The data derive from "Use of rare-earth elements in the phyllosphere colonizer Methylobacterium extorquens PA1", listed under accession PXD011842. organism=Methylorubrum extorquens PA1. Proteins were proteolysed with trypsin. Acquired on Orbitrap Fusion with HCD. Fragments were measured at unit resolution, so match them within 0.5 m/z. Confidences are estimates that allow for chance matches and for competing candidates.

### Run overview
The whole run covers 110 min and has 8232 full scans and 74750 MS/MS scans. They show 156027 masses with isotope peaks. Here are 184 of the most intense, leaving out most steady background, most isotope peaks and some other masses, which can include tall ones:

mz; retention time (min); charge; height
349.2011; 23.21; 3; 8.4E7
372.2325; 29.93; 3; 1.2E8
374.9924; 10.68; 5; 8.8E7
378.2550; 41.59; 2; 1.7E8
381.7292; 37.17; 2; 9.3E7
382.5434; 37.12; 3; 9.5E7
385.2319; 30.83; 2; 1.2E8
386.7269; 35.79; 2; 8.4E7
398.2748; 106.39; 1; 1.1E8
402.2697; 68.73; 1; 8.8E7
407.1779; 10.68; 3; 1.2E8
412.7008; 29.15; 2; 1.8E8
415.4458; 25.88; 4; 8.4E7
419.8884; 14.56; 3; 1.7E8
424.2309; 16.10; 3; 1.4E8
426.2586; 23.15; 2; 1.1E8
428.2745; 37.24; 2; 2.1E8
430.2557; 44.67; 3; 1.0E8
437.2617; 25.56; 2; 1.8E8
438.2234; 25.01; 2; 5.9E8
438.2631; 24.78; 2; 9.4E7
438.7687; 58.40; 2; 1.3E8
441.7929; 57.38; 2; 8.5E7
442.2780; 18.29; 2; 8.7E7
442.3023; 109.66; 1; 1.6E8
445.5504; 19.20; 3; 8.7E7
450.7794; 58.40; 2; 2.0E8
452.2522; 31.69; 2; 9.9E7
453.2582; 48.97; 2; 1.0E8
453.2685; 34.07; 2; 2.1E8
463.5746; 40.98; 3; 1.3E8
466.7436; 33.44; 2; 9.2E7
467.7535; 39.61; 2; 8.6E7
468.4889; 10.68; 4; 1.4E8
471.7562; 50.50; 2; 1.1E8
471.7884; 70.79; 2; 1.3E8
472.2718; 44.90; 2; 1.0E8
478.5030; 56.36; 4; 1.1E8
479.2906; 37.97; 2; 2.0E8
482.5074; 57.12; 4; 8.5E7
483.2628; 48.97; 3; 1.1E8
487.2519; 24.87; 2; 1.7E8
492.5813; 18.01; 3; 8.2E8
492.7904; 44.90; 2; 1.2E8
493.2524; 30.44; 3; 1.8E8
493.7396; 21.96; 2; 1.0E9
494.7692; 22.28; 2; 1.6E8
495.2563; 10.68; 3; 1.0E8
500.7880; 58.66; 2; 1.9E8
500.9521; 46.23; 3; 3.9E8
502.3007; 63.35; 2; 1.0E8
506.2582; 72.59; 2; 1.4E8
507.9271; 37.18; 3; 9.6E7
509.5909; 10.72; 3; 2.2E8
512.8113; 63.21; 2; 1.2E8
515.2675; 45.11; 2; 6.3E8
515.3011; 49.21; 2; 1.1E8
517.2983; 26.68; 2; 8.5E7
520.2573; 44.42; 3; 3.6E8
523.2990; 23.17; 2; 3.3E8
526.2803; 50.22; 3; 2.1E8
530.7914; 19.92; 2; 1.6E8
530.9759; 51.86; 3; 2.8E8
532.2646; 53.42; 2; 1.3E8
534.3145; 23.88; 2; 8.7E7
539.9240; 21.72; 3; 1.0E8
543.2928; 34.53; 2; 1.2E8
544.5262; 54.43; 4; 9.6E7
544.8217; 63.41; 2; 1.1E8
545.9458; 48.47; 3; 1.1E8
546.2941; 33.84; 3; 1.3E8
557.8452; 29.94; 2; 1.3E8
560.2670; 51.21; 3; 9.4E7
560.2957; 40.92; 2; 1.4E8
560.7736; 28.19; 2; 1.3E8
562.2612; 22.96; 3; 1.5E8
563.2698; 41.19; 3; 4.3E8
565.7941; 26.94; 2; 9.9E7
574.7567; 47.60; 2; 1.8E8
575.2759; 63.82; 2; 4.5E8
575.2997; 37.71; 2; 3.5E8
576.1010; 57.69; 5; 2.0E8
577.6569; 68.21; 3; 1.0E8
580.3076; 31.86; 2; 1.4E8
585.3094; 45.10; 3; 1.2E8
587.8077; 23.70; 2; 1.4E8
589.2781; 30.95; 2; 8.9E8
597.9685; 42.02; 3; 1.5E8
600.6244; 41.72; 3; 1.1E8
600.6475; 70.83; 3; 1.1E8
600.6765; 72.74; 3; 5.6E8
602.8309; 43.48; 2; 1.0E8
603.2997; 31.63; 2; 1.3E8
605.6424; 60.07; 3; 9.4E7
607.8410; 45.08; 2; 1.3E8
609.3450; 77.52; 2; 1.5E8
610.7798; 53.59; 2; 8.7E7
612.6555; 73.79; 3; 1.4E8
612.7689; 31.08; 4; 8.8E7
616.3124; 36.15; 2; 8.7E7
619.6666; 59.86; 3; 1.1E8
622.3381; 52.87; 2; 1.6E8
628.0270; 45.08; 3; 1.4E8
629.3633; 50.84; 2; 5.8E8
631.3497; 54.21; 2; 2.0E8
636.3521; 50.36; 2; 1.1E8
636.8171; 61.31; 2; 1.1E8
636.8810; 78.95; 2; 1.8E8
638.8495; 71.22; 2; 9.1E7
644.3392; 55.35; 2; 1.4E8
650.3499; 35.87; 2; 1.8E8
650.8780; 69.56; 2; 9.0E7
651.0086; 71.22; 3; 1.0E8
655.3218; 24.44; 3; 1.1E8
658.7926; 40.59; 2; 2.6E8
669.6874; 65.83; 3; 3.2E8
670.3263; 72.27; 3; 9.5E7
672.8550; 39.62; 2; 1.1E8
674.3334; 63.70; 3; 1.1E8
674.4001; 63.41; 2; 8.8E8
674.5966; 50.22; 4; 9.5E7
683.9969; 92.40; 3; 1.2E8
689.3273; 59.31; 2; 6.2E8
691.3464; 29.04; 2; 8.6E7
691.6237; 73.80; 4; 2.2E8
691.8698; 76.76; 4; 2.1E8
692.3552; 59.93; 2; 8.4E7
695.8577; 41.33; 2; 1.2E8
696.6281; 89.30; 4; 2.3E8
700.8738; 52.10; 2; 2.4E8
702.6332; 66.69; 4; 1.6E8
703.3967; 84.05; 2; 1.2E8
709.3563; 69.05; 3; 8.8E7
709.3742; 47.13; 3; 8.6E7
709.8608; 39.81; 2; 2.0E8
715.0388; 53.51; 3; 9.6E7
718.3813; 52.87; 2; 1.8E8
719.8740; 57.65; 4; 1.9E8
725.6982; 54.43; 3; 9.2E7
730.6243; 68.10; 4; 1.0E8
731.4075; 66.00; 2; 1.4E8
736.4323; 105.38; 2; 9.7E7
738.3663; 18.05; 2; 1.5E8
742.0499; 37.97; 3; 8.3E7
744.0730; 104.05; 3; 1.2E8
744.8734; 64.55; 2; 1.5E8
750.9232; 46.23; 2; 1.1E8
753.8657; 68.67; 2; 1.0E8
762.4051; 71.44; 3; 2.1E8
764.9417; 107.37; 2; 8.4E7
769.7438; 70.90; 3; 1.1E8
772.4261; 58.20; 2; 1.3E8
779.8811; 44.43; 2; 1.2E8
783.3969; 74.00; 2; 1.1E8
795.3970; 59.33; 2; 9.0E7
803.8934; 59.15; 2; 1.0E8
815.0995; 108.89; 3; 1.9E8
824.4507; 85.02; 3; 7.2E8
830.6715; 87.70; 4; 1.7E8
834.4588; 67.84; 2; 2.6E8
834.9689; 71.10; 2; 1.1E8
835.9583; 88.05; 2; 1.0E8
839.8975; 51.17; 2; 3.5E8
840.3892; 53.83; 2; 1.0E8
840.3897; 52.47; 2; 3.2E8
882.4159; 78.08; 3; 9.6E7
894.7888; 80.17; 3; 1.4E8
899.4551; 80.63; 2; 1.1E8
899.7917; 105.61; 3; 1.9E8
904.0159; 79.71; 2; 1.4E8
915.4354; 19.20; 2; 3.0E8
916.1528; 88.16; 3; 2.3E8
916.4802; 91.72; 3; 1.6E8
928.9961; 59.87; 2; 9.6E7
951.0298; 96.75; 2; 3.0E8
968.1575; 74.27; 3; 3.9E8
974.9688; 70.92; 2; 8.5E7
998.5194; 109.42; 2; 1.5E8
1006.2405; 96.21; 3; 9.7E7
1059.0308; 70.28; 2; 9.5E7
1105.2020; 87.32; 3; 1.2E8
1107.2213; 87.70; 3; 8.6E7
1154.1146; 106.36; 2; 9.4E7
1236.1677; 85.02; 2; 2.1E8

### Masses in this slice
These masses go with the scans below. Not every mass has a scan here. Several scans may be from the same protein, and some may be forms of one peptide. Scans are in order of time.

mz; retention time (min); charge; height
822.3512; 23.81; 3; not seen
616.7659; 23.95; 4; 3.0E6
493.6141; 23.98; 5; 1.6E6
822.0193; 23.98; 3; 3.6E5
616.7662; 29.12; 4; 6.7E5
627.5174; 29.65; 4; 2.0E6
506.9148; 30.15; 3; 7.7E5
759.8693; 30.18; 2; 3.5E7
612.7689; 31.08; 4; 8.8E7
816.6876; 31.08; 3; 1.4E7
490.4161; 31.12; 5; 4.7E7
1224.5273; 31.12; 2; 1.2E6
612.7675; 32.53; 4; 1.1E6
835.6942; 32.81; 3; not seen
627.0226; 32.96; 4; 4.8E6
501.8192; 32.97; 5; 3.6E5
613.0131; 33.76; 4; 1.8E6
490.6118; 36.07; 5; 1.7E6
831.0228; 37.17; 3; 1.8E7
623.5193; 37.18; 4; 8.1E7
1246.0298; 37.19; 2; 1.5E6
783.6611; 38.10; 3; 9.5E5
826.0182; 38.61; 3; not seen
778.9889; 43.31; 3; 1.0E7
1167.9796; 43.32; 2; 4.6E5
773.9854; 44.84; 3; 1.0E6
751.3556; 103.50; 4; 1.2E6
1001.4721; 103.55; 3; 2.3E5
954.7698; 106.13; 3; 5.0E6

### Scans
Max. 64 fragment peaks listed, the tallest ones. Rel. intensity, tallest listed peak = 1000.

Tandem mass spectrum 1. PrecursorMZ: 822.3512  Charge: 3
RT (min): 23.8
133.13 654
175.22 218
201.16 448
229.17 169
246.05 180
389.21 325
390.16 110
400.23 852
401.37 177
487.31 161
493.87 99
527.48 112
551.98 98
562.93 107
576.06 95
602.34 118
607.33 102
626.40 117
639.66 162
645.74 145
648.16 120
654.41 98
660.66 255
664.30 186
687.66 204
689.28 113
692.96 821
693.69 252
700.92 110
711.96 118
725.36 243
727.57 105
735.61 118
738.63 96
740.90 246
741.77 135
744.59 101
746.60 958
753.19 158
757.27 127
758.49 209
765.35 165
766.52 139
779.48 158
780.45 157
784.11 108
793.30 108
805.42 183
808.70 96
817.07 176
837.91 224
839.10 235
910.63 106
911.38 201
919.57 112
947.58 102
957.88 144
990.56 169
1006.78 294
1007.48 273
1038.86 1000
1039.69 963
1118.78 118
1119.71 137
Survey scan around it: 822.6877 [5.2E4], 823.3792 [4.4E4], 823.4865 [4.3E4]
Matched peaks: 175.22 = y1 +R, 400.23 = y3 +PK, 765.35 = y6 +SYD, 837.91 = y14 2+, 911.38 = y15 2+ +M[+15.9949], 990.56 = y17 2+ +SA, 1038.86 = y18 2+ +P, 692.96 = y18 3+, 746.60 = y19 3+ +C[+57.0215], 229.17 = b2 +DI, 389.21 = b3 +C[+57.0215], 793.30 = b14 2+, 201.16 = a2, 390.16 = b3 13C, 401.37 = y3 13C
Candidates, best first: {"DIC[+57.0215]PSAM[+15.9949]GYHN[+0.9840]QGHDSYDPKR": "50%", "DIC[+57.0215]PSAM[+15.9949]GYHNQ[+0.9840]GHDSYDPKR": "40%"}
The site of the modification is ambiguous.

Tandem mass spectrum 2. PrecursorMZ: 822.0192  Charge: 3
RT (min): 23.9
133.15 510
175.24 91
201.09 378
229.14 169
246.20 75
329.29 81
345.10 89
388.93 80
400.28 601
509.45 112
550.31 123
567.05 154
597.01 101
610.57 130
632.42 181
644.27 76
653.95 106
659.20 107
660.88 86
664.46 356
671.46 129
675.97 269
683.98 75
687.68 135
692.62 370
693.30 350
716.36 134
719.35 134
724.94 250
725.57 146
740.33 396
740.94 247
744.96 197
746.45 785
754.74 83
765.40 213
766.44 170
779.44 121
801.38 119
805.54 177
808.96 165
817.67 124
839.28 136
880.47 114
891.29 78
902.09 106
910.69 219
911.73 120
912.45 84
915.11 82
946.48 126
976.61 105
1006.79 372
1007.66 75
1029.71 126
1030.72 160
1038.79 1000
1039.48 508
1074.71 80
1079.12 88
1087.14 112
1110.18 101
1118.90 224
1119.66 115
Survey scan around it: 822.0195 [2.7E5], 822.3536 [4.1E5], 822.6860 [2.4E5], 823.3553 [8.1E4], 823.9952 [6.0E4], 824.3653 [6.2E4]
Matched peaks: 175.24 = y1 +R, 400.28 = y3 +PK, 765.40 = y6 +SYD, 880.47 = y7 +D, 509.45 = y8 2+ +H, 1074.71 = y9 +G, 659.20 = y11 2+ +NQ, 808.96 = y13 2+ +YH, 946.48 = y16 2+ +AM[+15.9949]G, 1038.79 = y18 2+ +PS, 692.62 = y18 3+, 1118.90 = y19 2+ +C[+57.0215], 746.45 = y19 3+, 229.14 = b2 +DI, 388.93 = b3 +C[+57.0215], 644.27 = b6 +PSA, 201.09 = a2
Candidates, best first: {"DIC[+57.0215]PSAM[+15.9949]GYHNQGHDSYDPKR": "99%"}

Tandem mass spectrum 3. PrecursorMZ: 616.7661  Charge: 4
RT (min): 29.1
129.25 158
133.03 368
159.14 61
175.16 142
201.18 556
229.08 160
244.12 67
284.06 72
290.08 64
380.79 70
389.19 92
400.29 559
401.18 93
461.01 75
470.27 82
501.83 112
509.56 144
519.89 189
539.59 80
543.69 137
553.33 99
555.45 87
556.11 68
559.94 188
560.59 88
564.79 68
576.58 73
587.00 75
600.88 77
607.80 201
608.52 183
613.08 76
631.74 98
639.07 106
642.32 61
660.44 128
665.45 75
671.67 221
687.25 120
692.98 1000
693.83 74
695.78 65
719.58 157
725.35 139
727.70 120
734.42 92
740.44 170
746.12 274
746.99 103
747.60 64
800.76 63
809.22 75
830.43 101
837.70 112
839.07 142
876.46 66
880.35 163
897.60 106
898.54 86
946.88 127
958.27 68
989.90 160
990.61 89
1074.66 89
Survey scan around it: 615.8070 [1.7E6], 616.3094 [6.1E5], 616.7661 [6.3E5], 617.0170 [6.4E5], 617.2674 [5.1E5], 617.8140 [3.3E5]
The same neutral mass as scan 2, in a different charge state, but 5 min later. Shared peaks include that scan's y1, y3, y7, y9, y13 2+, y16 2+, y18 3+ and y19 3+.
Matched peaks: 175.16 = y1 +R, 400.29 = y3 +PK, 880.35 = y7, 1074.66 = y9 +GH, 727.70 = y12 2+ +HNQ, 809.22 = y13 2+ +Y, 837.70 = y14 2+ +G, 607.80 = y15 3+ +M[+15.9949], 946.88 = y16 2+ +A, 989.90 = y17 2+ +S, 692.98 = y18 3+ +P, 746.12 = y19 3+ +C[+57.0215], 229.08 = b2 +DI, 389.19 = b3 +C[+57.0215], 631.74 = b11 2+, 695.78 = b12 2+ +Q, 201.18 = a2, 660.44 = y5-H2O or y17 3+, 401.18 = y3 13C
Candidates, best first: {"DIC[+57.0215]PSAM[+15.9949]GYHNQGHDSYDPKR": "99%"}

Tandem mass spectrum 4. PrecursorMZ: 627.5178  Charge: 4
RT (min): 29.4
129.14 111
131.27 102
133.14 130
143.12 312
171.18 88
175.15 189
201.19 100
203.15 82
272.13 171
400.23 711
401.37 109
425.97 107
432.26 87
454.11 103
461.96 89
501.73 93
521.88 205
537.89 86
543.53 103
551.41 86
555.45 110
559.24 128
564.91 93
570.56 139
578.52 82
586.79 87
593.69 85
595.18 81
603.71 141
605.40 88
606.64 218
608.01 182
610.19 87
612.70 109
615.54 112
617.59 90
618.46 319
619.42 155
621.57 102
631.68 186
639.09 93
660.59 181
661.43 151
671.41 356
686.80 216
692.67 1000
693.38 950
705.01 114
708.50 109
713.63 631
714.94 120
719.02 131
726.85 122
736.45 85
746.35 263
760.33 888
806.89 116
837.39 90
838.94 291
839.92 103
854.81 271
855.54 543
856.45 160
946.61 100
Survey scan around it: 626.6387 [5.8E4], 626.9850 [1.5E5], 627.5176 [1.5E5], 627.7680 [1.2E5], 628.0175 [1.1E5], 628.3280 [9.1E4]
Compared with scan 2, the neutral mass is about 43.01 Da heavier. Shared peaks include that scan's y1, y3, y16 2+ and y18 3+. Shifted by that mass: that scan's b2 to 272.13, b3 to 432.26.
Matched peaks: 175.15 = y1 +R, 400.23 = y3 +PK, 837.39 = y14 2+, 946.61 = y16 2+ +AM[+15.9949], 692.67 = y18 3+ +PS, 272.13 = b2 +[+43.0058]-DI, 432.26 = b3 +C[+57.0215], 401.37 = y3 13C
Candidates, best first: {"[+43.0058]-DIC[+57.0215]PSAM[+15.9949]GYHNQGHDSYDPKR": "75%", "anything else": "25%"}

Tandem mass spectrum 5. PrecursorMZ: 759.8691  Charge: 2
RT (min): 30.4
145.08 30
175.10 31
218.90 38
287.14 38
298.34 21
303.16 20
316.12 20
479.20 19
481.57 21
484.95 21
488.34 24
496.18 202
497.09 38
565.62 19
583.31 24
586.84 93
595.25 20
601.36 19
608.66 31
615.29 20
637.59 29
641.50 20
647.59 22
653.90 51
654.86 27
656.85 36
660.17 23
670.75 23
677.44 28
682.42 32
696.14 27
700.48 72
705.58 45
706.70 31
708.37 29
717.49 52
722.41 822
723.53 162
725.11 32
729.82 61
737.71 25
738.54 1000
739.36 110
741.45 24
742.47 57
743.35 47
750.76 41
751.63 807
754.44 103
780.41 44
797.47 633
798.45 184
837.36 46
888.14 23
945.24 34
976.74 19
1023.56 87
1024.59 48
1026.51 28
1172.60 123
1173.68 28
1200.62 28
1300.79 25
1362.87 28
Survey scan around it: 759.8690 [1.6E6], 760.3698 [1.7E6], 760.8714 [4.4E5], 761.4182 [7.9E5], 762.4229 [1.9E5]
Matched peaks: 175.10 = y1 +R, 496.18 = y4 +YGT, 722.41 = y6 +PE, 837.36 = y7 +D, 145.08 = b1 +[+43.0058]-T, 682.42 = b6, 797.47 = b7 +D, 1023.56 = b9 +PE, 316.12 = y3-NH3, 479.20 = y4-NH3, 1172.60 = y10-NH3, 780.41 = b7-NH3, 497.09 = y4 13C, 723.53 = y6 13C, 798.45 = b7 13C, 1024.59 = b9 13C, 1173.68 = y10-NH3 13C
Candidates, best first: {"[+43.0058]-TGQPVRDPEYGTR": "85%", "anything else": "15%"}

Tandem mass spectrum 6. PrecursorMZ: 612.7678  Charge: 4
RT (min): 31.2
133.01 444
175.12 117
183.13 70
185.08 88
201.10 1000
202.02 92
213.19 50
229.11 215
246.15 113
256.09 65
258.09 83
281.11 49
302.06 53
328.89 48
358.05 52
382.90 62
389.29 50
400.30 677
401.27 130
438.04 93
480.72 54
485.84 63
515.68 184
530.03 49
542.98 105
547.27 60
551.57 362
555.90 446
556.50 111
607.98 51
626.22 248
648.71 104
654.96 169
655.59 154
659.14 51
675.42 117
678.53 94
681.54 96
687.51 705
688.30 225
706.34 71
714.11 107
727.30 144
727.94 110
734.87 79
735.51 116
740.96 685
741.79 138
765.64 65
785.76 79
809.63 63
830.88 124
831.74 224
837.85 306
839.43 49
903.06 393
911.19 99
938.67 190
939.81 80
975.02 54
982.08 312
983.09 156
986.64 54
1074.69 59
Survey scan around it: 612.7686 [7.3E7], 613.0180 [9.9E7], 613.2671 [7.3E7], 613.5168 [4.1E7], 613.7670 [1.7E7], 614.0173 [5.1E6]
Relative to scan 3, this peptide measures about 15.99 Da lighter. Shared peaks include that scan's b2, b3, y1, y3, y9, y12 2+ and y14 2+. Moved by the same mass, divided by the ion's charge: that scan's y16 2+ to 938.67, y17 2+ to 982.08, y19 3+ to 740.96.
Matched peaks: 175.12 = y1 +R, 400.30 = y3 +PK, 258.09 = y4 2+ +D, 678.53 = y5 +Y, 1074.69 = y9, 659.14 = y11 2+ +NQ, 727.30 = y12 2+ +H, 837.85 = y14 2+ +GY, 903.06 = y15 2+ +M, 938.67 = y16 2+ +A, 982.08 = y17 2+ +S, 740.96 = y19 3+ +C[+57.0215]P, 229.11 = b2 +DI, 389.29 = b3 +C[+57.0215], 201.10 = a2, 626.22 = b6-H2O or y16 3+, 687.51 = y18 3+ or b12 2+, 401.27 = y3 13C
Candidates, best first: {"DIC[+57.0215]PSAMGYHNQGHDSYDPKR": "99%"}

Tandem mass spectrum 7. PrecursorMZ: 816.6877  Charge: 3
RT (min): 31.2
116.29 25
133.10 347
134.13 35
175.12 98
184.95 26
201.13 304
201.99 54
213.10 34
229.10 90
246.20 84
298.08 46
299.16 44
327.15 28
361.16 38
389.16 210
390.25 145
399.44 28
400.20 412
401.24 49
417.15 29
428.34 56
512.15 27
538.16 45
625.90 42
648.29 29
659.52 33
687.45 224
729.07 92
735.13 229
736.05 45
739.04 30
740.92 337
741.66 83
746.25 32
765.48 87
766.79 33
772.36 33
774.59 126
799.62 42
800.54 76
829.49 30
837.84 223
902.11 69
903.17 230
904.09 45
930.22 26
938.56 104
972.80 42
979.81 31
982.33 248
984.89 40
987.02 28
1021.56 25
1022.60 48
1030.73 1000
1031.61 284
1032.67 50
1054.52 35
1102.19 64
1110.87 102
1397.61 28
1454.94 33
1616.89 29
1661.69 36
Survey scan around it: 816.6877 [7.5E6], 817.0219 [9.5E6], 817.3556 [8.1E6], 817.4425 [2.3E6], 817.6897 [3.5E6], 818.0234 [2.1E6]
Same neutral mass as scan 6, at another charge and at about the same time. Recurring here: scan 6's b3, y1, y3, y14 2+, y15 2+, y16 2+, y17 2+ and y19 3+.
Matched peaks: 175.12 = y1 +R, 400.20 = y3 +PK, 765.48 = y6 +SYD, 837.84 = y14 2+, 903.17 = y15 2+ +M, 938.56 = y16 2+ +A, 982.33 = y17 2+ +S, 1030.73 = y18 2+ +P, 687.45 = y18 3+, 1110.87 = y19 2+ +C[+57.0215], 740.92 = y19 3+, 229.10 = b2 +DI, 389.16 = b3 +C[+57.0215], 1021.56 = y18-H2O 2+, 201.13 = a2, 361.16 = a3, 401.24 = y3 13C
Candidates, best first: {"DIC[+57.0215]PSAMGYHNQGHDSYDPKR": "99%"}

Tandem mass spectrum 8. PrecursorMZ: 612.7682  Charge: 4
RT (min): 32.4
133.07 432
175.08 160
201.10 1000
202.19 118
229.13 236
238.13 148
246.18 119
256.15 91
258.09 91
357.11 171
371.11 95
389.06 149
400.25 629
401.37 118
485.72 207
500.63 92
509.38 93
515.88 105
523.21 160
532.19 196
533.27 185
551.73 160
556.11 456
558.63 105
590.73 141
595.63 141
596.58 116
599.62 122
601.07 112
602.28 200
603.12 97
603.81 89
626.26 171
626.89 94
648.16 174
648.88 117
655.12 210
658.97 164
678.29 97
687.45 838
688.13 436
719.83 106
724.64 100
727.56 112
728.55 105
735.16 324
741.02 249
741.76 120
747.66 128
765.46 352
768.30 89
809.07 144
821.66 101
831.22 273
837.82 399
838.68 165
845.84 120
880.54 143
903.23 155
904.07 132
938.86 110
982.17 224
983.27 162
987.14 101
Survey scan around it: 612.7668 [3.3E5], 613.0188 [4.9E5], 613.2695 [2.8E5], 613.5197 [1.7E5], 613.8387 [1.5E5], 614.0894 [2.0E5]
The same precursor as scan 6. Recurring here: that scan's y1, y3, y5, y11 2+, y12 2+, y14 2+, y15 2+ and y17 2+.
Matched peaks: 175.08 = y1 +R, 400.25 = y3 +PK, 678.29 = y5 +YD, 765.46 = y6 +S, 880.54 = y7 +D, 509.38 = y8 2+ +H, 658.97 = y11 2+ +NQG, 727.56 = y12 2+ +H, 809.07 = y13 2+ +Y, 837.82 = y14 2+ +G, 903.23 = y15 2+ +M, 982.17 = y17 2+ +SA, 229.13 = b2 +DI, 389.06 = b3 +C[+57.0215], 688.13 = b12 2+, 371.11 = b3-H2O, 201.10 = a2, 626.26 = b6-H2O or y16 3+, 401.37 = y3 13C
Candidates, best first: {"DIC[+57.0215]PSAMGYHNQGHDSYDPKR": "99%"}

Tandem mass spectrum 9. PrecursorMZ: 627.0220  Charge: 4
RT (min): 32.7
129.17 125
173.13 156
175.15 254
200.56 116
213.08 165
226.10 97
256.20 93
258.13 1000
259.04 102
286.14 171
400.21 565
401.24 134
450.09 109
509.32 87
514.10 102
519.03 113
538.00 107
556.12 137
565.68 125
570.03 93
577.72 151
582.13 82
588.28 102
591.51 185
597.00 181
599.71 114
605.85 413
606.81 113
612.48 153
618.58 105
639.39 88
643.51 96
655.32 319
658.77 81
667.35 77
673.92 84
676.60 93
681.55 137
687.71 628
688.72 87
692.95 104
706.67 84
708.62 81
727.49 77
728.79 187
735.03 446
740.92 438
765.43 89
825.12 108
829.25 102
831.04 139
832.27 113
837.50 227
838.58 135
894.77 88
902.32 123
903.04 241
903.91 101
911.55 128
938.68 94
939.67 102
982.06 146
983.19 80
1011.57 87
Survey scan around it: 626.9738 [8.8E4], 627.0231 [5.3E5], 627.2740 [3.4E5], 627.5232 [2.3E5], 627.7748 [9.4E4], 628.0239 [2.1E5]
Compared with scan 8, the neutral mass is about 57.02 Da heavier. Shared peaks include that scan's y3, y6, y8 2+, y11 2+, y12 2+, y14 2+, y15 2+ and y17 2+. Moved by the same mass: scan 8's b2 to 286.14.
Matched peaks: 175.15 = y1 +R, 400.21 = y3 +PK, 765.43 = y6 +SYD, 509.32 = y8 2+ +HD, 538.00 = y9 2+ +G, 658.77 = y11 2+ +NQ, 727.49 = y12 2+ +H, 837.50 = y14 2+ +GY, 903.04 = y15 2+ +M, 938.68 = y16 2+ +A, 982.06 = y17 2+ +S, 655.32 = y17 3+, 687.71 = y18 3+ +P, 740.92 = y19 3+ +C[+57.0215], 173.13 = b1 +[+57.0215]-D, 286.14 = b2 +I, 258.13 = a2, 401.24 = y3 13C
Candidates, best first: {"[+57.0215]-DIC[+57.0215]PSAMGYHNQGHDSYDPKR": "90%"}

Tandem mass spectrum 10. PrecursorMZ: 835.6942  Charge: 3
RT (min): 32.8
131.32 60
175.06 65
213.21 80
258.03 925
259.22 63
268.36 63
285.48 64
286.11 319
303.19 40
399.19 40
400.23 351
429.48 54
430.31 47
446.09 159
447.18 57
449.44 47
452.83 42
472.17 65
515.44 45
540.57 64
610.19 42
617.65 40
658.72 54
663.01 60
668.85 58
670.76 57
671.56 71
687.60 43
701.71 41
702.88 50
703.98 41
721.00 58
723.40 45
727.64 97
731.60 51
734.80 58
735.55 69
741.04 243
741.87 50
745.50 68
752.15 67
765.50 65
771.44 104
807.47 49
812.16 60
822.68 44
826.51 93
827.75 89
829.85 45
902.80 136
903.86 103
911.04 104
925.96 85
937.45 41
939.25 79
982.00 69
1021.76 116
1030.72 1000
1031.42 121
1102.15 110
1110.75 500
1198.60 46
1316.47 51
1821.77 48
The same neutral mass as scan 9, at another charge and at about the same time. Shared peaks include scan 9's b2, y1, y3, y6, y12 2+, y15 2+, y17 2+ and y19 3+.
Matched peaks: 175.06 = y1 +R, 303.19 = y2 +K, 400.23 = y3 +P, 515.44 = y4 +D, 765.50 = y6 +SY, 1316.47 = y11, 727.64 = y12 2+ +H, 902.80 = y15 2+ +MGY, 982.00 = y17 2+ +SA, 1030.72 = y18 2+ +P, 1110.75 = y19 2+ +C[+57.0215], 741.04 = y19 3+, 286.11 = b2 +[+57.0215]-DI, 446.09 = b3 +C[+57.0215], 1102.15 = b19 2+, 258.03 = a2, 1021.76 = y18-H2O 2+ or y18-NH3 2+, 829.85 = p-H2O 3+, 447.18 = b3 13C
Candidates, best first: {"[+57.0215]-DIC[+57.0215]PSAMGYHNQGHDSYDPKR": "65%", "anything else": "35%"}

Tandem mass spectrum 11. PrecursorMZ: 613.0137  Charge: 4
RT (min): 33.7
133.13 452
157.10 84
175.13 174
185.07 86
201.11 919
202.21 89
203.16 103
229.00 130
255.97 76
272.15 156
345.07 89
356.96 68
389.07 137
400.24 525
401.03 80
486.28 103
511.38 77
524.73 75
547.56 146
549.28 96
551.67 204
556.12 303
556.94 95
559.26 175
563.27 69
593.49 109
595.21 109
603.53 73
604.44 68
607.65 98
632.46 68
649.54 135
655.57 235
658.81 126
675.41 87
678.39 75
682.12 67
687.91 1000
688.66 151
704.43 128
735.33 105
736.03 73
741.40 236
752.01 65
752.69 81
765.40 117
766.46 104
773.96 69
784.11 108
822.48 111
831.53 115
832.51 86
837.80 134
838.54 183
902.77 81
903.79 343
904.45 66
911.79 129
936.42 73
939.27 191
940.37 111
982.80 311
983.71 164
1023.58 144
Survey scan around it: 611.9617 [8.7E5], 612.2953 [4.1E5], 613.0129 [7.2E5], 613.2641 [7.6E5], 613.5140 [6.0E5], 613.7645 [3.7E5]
Relative to scan 8, this peptide measures about 0.98 Da heavier. The peaks in common include that scan's b2, b3, y1, y3, y5, y6 and y14 2+.
Matched peaks: 175.13 = y1 +R, 400.24 = y3 +PK, 678.39 = y5 +YD, 765.40 = y6 +S, 837.80 = y14 2+, 903.79 = y15 2+ +M, 939.27 = y16 2+ +A, 982.80 = y17 2+ +S, 655.57 = y17 3+, 687.91 = y18 3+ +P, 229.00 = b2 +DI, 389.07 = b3 +C[+57.0215], 486.28 = b4 +P, 157.10 = y1-H2O, 201.11 = a2
Candidates, best first: {"DIC[+57.0215]PSAMGYHN[+0.9840]QGHDSYDPKR": "65%", "DIC[+57.0215]PSAMGYHNQ[+0.9840]GHDSYDPKR": "25%"}
The site of the modification is ambiguous.

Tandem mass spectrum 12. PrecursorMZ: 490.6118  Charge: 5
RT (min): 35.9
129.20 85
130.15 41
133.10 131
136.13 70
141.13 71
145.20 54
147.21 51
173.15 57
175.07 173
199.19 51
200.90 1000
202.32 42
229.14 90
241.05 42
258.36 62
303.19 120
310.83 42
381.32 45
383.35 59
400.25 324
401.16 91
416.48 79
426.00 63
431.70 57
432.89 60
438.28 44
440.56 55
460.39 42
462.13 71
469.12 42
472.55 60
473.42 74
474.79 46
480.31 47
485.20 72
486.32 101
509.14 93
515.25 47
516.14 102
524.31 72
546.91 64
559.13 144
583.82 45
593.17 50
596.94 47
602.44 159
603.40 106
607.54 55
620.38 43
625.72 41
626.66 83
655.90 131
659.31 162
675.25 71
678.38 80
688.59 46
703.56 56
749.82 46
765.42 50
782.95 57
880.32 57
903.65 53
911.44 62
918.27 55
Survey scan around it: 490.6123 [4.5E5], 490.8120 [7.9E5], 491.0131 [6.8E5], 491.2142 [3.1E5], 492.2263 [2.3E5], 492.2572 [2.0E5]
Against scan 8, the neutral mass is about 0.98 Da heavier. Shared peaks include that scan's b2, y1, y3, y5, y6, y8 2+ and y11 2+.
Matched peaks: 175.07 = y1 +R, 303.19 = y2 +K, 400.25 = y3 +P, 200.90 = y3 2+, 515.25 = y4 +D, 678.38 = y5 +Y, 765.42 = y6 +S, 509.14 = y8 2+ +HD, 602.44 = y10 2+ +Q[+0.9840]G, 659.31 = y11 2+ +N, 559.13 = y14 3+ +GYH, 626.66 = y16 3+ +AM, 229.14 = b2 +DI, 136.13 = imm Y, 401.16 = y3 13C
Candidates, best first: {"DIC[+57.0215]PSAMGYHNQ[+0.9840]GHDSYDPKR": "60%", "DIC[+57.0215]PSAMGYHN[+0.9840]QGHDSYDPKR": "35%"}
The site of the modification is ambiguous.

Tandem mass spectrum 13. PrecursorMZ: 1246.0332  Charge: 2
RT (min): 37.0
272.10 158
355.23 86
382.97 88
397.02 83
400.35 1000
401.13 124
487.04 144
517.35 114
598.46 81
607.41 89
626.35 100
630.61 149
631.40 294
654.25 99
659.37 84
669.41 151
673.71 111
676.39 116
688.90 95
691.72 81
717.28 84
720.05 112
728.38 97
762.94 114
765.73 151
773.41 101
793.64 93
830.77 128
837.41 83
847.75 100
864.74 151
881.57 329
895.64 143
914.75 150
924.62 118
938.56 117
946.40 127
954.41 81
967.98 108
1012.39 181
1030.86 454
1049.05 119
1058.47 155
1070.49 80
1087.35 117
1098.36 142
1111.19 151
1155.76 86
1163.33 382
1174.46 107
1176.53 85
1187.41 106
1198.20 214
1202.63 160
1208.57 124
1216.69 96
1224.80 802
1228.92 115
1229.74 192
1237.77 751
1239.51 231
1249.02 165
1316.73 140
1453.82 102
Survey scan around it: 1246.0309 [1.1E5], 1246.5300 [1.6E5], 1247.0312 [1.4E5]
Matched peaks: 400.35 = y3 +PKR, 1202.63 = y10, 1316.73 = y11 +N, 1453.82 = y12 +H, 837.41 = y14 2+ +GY, 938.56 = y16 2+ +AM, 1030.86 = y18 2+ +PS, 272.10 = b2 +[+43.0058]-DI, 669.41 = b6-H2O, 659.37 = a6
Candidates, best first: {"[+43.0058]-DIC[+57.0215]PSAMGYHNQGHDSYDPKR": "35%", "anything else": "65%"}

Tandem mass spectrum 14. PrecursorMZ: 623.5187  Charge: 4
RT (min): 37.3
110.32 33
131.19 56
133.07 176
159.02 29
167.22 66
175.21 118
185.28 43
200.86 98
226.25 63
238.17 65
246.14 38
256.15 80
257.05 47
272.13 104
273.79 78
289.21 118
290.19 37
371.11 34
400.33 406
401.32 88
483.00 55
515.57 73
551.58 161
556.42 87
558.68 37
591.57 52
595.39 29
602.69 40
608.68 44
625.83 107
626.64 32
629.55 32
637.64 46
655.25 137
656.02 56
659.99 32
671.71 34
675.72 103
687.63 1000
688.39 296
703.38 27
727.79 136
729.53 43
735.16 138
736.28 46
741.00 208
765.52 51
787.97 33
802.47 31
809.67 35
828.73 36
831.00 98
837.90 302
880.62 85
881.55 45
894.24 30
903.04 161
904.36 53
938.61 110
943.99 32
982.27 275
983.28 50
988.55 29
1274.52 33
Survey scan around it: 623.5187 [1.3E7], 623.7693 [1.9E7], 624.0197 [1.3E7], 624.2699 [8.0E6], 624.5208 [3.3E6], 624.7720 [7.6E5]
Relative to scan 9, this peptide measures about 14.01 Da lighter. Recurring here: that scan's y6, y12 2+, y15 2+, y16 2+, y17 2+, y17 3+, y18 3+ and y19 3+. Moved by the same mass: that scan's b1 to 159.02, b2 to 272.13.
Matched peaks: 175.21 = y1 +R, 400.33 = y3 +PK, 200.86 = y3 2+, 515.57 = y4 +D, 765.52 = y6 +SY, 880.62 = y7 +D, 727.79 = y12 2+, 903.04 = y15 2+ +MGY, 938.61 = y16 2+ +A, 982.27 = y17 2+ +S, 655.25 = y17 3+, 687.63 = y18 3+ +P, 741.00 = y19 3+ +C[+57.0215], 159.02 = b1 +[+43.0058]-D, 272.13 = b2 +I, 131.19 = a1, 110.32 = imm H, 401.32 = y3 13C, 881.55 = y7 13C
Candidates, best first: {"[+43.0058]-DIC[+57.0215]PSAMGYHNQGHDSYDPKR": "85%", "anything else": "15%"}

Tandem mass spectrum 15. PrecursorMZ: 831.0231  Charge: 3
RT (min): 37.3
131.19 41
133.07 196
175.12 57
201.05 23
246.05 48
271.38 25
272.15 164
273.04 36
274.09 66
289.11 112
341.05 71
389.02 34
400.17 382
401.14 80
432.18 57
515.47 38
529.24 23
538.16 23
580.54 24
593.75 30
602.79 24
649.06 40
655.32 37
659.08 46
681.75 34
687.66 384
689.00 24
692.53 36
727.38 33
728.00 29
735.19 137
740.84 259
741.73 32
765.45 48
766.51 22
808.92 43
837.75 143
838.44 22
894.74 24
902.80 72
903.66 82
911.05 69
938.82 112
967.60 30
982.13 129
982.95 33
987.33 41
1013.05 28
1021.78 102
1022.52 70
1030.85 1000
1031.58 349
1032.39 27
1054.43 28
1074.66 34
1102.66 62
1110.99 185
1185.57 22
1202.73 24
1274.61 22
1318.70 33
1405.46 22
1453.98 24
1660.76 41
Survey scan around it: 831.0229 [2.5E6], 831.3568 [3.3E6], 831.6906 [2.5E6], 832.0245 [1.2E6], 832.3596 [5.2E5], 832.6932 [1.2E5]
Same neutral mass as scan 14, in a different charge state and at about the same time. The peaks in common include that scan's y1, y3, y6, y12 2+, y16 2+, y17 2+, y18 3+ and y19 3+.
Matched peaks: 175.12 = y1 +R, 400.17 = y3 +PK, 765.45 = y6 +SYD, 1074.66 = y9 +GHD, 659.08 = y11 2+ +NQ, 727.38 = y12 2+ +H, 808.92 = y13 2+ +Y, 837.75 = y14 2+ +G, 938.82 = y16 2+ +AM, 982.13 = y17 2+ +S, 1030.85 = y18 2+ +P, 687.66 = y18 3+, 740.84 = y19 3+ +C[+57.0215], 272.15 = b2 +[+43.0058]-DI, 432.18 = b3 +C[+57.0215], 529.24 = b4 +P, 1185.57 = y10-NH3, 1021.78 = y18-H2O 2+ or y18-NH3 2+, 401.14 = y3 13C, 766.51 = y6 13C
Candidates, best first: {"[+43.0058]-DIC[+57.0215]PSAMGYHNQGHDSYDPKR": "85%", "anything else": "15%"}

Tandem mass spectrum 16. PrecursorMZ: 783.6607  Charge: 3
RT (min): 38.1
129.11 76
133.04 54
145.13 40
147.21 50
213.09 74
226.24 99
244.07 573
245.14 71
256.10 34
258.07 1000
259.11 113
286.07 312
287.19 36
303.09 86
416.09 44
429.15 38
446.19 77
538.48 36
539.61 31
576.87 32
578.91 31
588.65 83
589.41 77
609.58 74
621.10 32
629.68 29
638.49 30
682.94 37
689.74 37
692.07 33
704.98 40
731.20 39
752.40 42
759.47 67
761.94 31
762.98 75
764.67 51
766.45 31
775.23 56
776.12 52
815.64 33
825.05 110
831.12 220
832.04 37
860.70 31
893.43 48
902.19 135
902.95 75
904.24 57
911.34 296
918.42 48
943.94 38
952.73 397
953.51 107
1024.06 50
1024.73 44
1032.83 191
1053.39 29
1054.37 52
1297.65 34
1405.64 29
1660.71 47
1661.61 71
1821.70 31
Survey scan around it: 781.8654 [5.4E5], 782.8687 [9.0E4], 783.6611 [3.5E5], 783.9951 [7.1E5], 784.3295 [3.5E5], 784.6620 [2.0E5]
Compared with scan 9, the neutral mass is about 156.10 Da lighter. The peaks in common include that scan's b2. Shifted by that mass, divided by the ion's charge: that scan's y3 to 244.07 (y2 here), y14 2+ to 759.47 (y13 2+ here), y15 2+ to 825.05 (y14 2+ here).
Matched peaks: 147.21 = y1 +K, 244.07 = y2 +P, 918.42 = y8, 1297.65 = y11 +HNQ, 759.47 = y13 2+ +GY, 825.05 = y14 2+ +M, 952.73 = y17 2+ +PSA, 1032.83 = y18 2+ +C[+57.0215], 286.07 = b2 +[+57.0215]-DI, 446.19 = b3 +C[+57.0215], 1053.39 = b18 2+, 129.11 = y1-H2O, 226.24 = y2-H2O, 145.13 = a1, 258.07 = a2
Candidates, best first: {"[+57.0215]-DIC[+57.0215]PSAMGYHNQGHDSYDPK": "55%", "anything else": "45%"}

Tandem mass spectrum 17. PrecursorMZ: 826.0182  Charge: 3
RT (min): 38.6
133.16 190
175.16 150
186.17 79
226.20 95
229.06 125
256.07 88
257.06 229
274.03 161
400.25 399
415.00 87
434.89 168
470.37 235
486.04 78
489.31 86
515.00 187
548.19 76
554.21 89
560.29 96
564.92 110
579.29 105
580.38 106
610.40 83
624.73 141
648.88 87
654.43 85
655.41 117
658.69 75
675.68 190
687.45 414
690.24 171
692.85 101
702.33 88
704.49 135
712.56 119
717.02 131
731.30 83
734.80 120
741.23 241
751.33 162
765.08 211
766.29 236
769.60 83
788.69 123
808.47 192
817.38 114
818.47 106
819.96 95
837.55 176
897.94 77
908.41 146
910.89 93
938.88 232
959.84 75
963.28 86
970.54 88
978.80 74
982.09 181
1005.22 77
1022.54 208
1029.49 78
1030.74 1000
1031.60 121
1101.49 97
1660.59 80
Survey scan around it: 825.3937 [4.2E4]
Against scan 8, the neutral mass is about 27.99 Da heavier. The peaks in common include scan 8's y1, y3, y11 2+, y14 2+ and y17 2+. Moved by the same mass: that scan's b2 to 257.06.
Matched peaks: 175.16 = y1 +R, 400.25 = y3 +PK, 515.00 = y4 +D, 658.69 = y11 2+, 837.55 = y14 2+ +GYH, 938.88 = y16 2+ +AM, 982.09 = y17 2+ +S, 1030.74 = y18 2+ +P, 687.45 = y18 3+, 257.06 = b2 +[+27.9949]-DI, 1101.49 = y19-H2O 2+, 1005.22 = b9-H2O, 229.06 = a2, 486.04 = a4, 692.85 = b12-H2O 2+ or b18 3+, 819.96 = p-H2O 3+
Candidates, best first: {"[+27.9949]-DIC[+57.0215]PSAMGYHNQGHDSYDPKR": "80%", "anything else": "20%"}

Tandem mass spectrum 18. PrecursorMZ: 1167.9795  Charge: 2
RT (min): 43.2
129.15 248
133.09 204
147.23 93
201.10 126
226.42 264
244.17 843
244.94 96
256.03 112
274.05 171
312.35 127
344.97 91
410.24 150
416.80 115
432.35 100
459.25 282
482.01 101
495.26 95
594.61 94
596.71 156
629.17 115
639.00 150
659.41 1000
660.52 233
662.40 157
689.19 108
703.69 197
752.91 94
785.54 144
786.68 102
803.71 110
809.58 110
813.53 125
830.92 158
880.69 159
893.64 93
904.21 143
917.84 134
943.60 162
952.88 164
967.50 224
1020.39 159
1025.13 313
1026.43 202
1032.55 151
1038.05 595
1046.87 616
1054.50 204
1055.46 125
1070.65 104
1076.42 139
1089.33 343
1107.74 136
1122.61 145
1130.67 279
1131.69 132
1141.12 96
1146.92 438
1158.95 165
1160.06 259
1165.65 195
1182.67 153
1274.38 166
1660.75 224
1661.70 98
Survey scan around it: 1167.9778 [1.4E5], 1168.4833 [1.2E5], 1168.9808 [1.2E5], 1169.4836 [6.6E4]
Matched peaks: -
Candidates, best first: unknown

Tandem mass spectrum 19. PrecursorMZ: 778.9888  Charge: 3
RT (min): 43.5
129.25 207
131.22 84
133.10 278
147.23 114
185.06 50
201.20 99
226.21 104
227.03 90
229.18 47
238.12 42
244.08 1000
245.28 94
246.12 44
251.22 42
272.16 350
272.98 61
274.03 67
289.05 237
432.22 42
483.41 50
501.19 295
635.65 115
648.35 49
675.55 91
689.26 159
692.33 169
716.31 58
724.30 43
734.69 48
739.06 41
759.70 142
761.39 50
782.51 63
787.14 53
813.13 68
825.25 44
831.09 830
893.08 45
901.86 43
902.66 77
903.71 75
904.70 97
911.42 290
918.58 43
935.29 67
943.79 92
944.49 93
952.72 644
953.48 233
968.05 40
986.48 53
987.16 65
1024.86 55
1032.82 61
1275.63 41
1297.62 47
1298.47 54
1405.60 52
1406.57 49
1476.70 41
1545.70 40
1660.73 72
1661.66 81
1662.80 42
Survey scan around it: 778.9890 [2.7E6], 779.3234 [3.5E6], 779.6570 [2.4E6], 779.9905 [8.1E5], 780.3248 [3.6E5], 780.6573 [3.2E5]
Compared with scan 14, this peptide measures about 156.10 Da lighter. Shared peaks include that scan's b2. Shifted by that mass, divided by the ion's charge: that scan's y7 to 724.30 (y6 here), y18 3+ to 635.65 (y17 3+ here).
Matched peaks: 147.23 = y1 +K, 724.30 = y6, 918.58 = y8 +GH, 1297.62 = y11 +HNQ, 759.70 = y13 2+ +GY, 952.72 = y17 2+, 635.65 = y17 3+, 272.16 = b2 +[+43.0058]-DI, 432.22 = b3 +C[+57.0215], 129.25 = y1-H2O, 226.21 = y2-H2O, 131.22 = a1, 244.08 = y2 or a2, 501.19 = a4 or y13-NH3 3+, 943.79 = y17-H2O 2+ or y17-NH3 2+
Candidates, best first: {"[+43.0058]-DIC[+57.0215]PSAMGYHNQGHDSYDPK": "75%", "anything else": "25%"}

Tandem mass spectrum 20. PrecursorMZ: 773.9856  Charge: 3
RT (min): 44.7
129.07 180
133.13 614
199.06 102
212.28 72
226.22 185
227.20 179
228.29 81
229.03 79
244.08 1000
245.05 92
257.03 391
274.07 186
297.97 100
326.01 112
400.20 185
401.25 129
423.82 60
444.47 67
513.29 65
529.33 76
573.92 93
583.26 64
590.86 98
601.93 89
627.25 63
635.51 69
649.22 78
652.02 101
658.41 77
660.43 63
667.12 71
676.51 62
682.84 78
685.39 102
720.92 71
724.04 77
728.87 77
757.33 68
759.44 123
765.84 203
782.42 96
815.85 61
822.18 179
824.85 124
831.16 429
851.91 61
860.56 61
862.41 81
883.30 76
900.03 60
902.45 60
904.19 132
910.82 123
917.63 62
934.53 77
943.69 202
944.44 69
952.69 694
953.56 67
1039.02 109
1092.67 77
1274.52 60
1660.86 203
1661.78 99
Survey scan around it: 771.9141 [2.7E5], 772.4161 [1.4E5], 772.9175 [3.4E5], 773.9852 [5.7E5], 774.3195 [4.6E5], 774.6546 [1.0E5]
Matched peaks: 244.08 = y2 +PK, 649.22 = y11 2+, 759.44 = y13 2+ +GY, 824.85 = y14 2+ +M, 573.92 = y15 3+ +A, 904.19 = y16 2+ +S, 952.69 = y17 2+ +P, 635.51 = y17 3+, 257.03 = b2 +[+27.9949]-DI, 1274.52 = b11, 900.03 = b16 2+, 1039.02 = b18 2+ +YD, 226.22 = y2-H2O, 815.85 = y14-H2O 2+, 943.69 = y17-H2O 2+, 583.26 = b5-H2O, 229.03 = a2, 129.07 = y1-H2O or b2 2+
Candidates, best first: {"[+27.9949]-DIC[+57.0215]PSAMGYHNQGHDSYDPK": "80%", "anything else": "20%"}

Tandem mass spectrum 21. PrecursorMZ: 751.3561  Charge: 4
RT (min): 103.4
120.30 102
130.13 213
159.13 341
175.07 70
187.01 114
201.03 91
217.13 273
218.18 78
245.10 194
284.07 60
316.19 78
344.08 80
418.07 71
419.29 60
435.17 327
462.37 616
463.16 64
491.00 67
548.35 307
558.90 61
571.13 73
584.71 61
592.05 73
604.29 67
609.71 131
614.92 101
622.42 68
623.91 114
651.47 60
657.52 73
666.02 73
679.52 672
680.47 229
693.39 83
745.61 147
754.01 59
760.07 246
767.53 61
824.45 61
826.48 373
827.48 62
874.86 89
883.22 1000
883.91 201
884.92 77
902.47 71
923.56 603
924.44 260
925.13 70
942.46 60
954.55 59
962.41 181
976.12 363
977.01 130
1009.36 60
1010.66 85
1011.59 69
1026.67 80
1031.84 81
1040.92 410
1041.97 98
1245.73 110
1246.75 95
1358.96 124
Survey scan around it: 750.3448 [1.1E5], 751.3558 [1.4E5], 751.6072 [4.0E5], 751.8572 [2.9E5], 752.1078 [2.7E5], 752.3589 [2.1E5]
Matched peaks: 175.07 = y1 +R, 435.17 = y3 +PY, 548.35 = y4 +L, 679.52 = y5 +M, 826.48 = y6 +F, 923.56 = y7 +P, 462.37 = y7 2+, 693.39 = b5, 824.45 = b6 +M, 1245.73 = b10, 760.07 = b12 2+ +IC[+57.0215], 883.22 = b14 2+ +MD, 976.12 = b15 2+ +W, 1040.92 = b16 2+ +E, 1358.96 = y21 2+ or b11, 120.30 = imm F, 159.13 = imm W, 680.47 = y5 13C, 827.48 = y6 13C, 924.44 = y7 13C, 1246.75 = b10 13C
Candidates, best first: {"RELFFMGINHIC[+57.0215]MDWEPFMLPYR": "99%"}

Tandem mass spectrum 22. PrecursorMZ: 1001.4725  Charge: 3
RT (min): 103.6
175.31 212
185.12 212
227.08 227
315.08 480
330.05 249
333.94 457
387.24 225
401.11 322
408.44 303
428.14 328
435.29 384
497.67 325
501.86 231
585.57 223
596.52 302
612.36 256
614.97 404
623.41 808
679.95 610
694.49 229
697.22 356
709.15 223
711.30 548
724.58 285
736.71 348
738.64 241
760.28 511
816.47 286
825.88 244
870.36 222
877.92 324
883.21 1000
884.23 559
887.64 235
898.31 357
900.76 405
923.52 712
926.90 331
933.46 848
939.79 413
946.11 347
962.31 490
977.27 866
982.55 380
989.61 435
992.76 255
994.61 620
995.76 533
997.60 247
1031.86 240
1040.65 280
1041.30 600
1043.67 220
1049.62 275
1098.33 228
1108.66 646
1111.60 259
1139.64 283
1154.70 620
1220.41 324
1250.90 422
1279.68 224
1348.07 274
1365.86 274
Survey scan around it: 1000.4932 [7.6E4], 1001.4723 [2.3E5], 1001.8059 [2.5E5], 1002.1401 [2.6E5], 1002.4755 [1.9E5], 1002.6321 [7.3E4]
The same neutral mass as scan 21, in a different charge state and at about the same time. Shared peaks include scan 21's b12 2+, b14 2+, b16 2+, y1, y3 and y7.
Matched peaks: 175.31 = y1 +R, 435.29 = y3 +PY, 923.52 = y7, 994.61 = b8, 1108.66 = b9 +N, 623.41 = b10 2+ +H, 679.95 = b11 2+ +I, 760.28 = b12 2+ +C[+57.0215], 825.88 = b13 2+ +M, 883.21 = b14 2+ +D, 1040.65 = b16 2+ +WE, 816.47 = b13-H2O 2+, 1031.86 = b16-H2O 2+ or b16-NH3 2+
Candidates, best first: {"RELFFMGINHIC[+57.0215]MDWEPFMLPYR": "90%"}

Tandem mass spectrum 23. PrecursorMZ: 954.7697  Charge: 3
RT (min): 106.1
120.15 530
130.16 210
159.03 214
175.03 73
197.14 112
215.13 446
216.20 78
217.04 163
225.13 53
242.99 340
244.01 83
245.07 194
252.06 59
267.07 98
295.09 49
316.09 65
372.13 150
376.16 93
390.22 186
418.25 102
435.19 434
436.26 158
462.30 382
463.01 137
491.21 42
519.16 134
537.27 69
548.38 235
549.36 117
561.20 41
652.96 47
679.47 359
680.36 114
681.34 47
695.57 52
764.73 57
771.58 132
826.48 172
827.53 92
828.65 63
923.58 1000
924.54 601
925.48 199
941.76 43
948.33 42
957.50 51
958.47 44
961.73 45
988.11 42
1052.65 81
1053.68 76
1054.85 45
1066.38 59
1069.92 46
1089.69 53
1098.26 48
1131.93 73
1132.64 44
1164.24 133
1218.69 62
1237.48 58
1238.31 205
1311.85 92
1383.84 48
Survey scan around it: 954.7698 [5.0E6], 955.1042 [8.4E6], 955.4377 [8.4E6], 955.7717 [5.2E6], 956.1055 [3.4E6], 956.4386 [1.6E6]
Against scan 21, this peptide measures about 140.11 Da lighter. Shared peaks include scan 21's y1, y3, y4, y5, y6, y7 and y7 2+.
Matched peaks: 175.03 = y1 +R, 435.19 = y3 +PY, 548.38 = y4 +L, 679.47 = y5 +M, 826.48 = y6 +F, 923.58 = y7 +P, 462.30 = y7 2+, 1052.65 = y8 +E, 1098.26 = y17 2+, 1237.48 = y19 2+ +FM, 242.99 = b2 +EL, 390.22 = b3 +F, 537.27 = b4 +F, 418.25 = y3-NH3, 225.13 = b2-H2O, 372.13 = b3-H2O, 519.16 = b4-H2O, 215.13 = a2, 120.15 = imm F, 159.03 = imm W, 436.26 = y3 13C, 680.36 = y5 13C, 827.53 = y6 13C, 924.54 = y7 13C
Candidates, best first: {"ELFFMGINHIC[+57.0215]M[+15.9949]DWEPFMLPYR": "65%", "ELFFM[+15.9949]GINHIC[+57.0215]MDWEPFMLPYR": "35%"}
The site of the modification is ambiguous.

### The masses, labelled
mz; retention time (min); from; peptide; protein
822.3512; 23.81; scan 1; DIC[+57.0215]PSAM[+15.9949]GYHN[+0.9840]QGHDSYDPKR (site uncertain); mxaF
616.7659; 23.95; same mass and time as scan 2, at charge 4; DIC[+57.0215]PSAM[+15.9949]GYHNQGHDSYDPKR; mxaF
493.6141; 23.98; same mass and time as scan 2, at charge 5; DIC[+57.0215]PSAM[+15.9949]GYHNQGHDSYDPKR; mxaF
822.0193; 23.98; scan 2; DIC[+57.0215]PSAM[+15.9949]GYHNQGHDSYDPKR; mxaF
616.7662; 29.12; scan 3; DIC[+57.0215]PSAM[+15.9949]GYHNQGHDSYDPKR; mxaF
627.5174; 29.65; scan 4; [+43.0058]-DIC[+57.0215]PSAM[+15.9949]GYHNQGHDSYDPKR (uncertain); mxaF, if the peptide is right
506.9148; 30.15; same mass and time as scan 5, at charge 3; [+43.0058]-TGQPVRDPEYGTR; mxaF
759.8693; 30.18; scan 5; [+43.0058]-TGQPVRDPEYGTR; mxaF
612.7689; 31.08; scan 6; DIC[+57.0215]PSAMGYHNQGHDSYDPKR; mxaF
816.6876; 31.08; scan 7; DIC[+57.0215]PSAMGYHNQGHDSYDPKR; mxaF
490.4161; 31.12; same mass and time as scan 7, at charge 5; DIC[+57.0215]PSAMGYHNQGHDSYDPKR; mxaF
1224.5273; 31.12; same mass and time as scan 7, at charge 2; DIC[+57.0215]PSAMGYHNQGHDSYDPKR; mxaF
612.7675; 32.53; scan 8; DIC[+57.0215]PSAMGYHNQGHDSYDPKR; mxaF
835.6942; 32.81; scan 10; [+57.0215]-DIC[+57.0215]PSAMGYHNQGHDSYDPKR (uncertain); mxaF, if the peptide is right
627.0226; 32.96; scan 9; [+57.0215]-DIC[+57.0215]PSAMGYHNQGHDSYDPKR; mxaF
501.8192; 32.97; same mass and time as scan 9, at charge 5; [+57.0215]-DIC[+57.0215]PSAMGYHNQGHDSYDPKR; mxaF
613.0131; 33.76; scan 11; DIC[+57.0215]PSAMGYHN[+0.9840]QGHDSYDPKR (site uncertain); mxaF
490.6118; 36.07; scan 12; DIC[+57.0215]PSAMGYHNQ[+0.9840]GHDSYDPKR (site uncertain); mxaF
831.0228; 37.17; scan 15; [+43.0058]-DIC[+57.0215]PSAMGYHNQGHDSYDPKR; mxaF
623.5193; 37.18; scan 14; [+43.0058]-DIC[+57.0215]PSAMGYHNQGHDSYDPKR; mxaF
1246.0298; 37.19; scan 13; [+43.0058]-DIC[+57.0215]PSAMGYHNQGHDSYDPKR (only a guess); mxaF, if the peptide is right
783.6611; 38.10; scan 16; [+57.0215]-DIC[+57.0215]PSAMGYHNQGHDSYDPK (uncertain); mxaF, if the peptide is right
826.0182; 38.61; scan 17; [+27.9949]-DIC[+57.0215]PSAMGYHNQGHDSYDPKR (uncertain); mxaF, if the peptide is right
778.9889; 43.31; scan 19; [+43.0058]-DIC[+57.0215]PSAMGYHNQGHDSYDPK (uncertain); mxaF, if the peptide is right
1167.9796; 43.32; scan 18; unlabelled; -
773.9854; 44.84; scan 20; [+27.9949]-DIC[+57.0215]PSAMGYHNQGHDSYDPK (uncertain); mxaF, if the peptide is right
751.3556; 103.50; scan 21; RELFFMGINHIC[+57.0215]MDWEPFMLPYR; mxaF
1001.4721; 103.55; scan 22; RELFFMGINHIC[+57.0215]MDWEPFMLPYR; mxaF
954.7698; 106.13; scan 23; ELFFMGINHIC[+57.0215]M[+15.9949]DWEPFMLPYR (site uncertain); mxaF

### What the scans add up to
- Scans 1, 2, 3, 5, 6, 7, 8, 9, 11, 12, 14, 15, 21, 22 and 23: 4 peptides of Methanol dehydrogenase, alpha subunit (mxaF, A0A1P8QPB7, Methylorubrum extorquens). These scans cover residues 392-404 and 411-453 of its 626 residues. Scans 4, 10, 13, 16, 17, 19 and 20 may belong here too.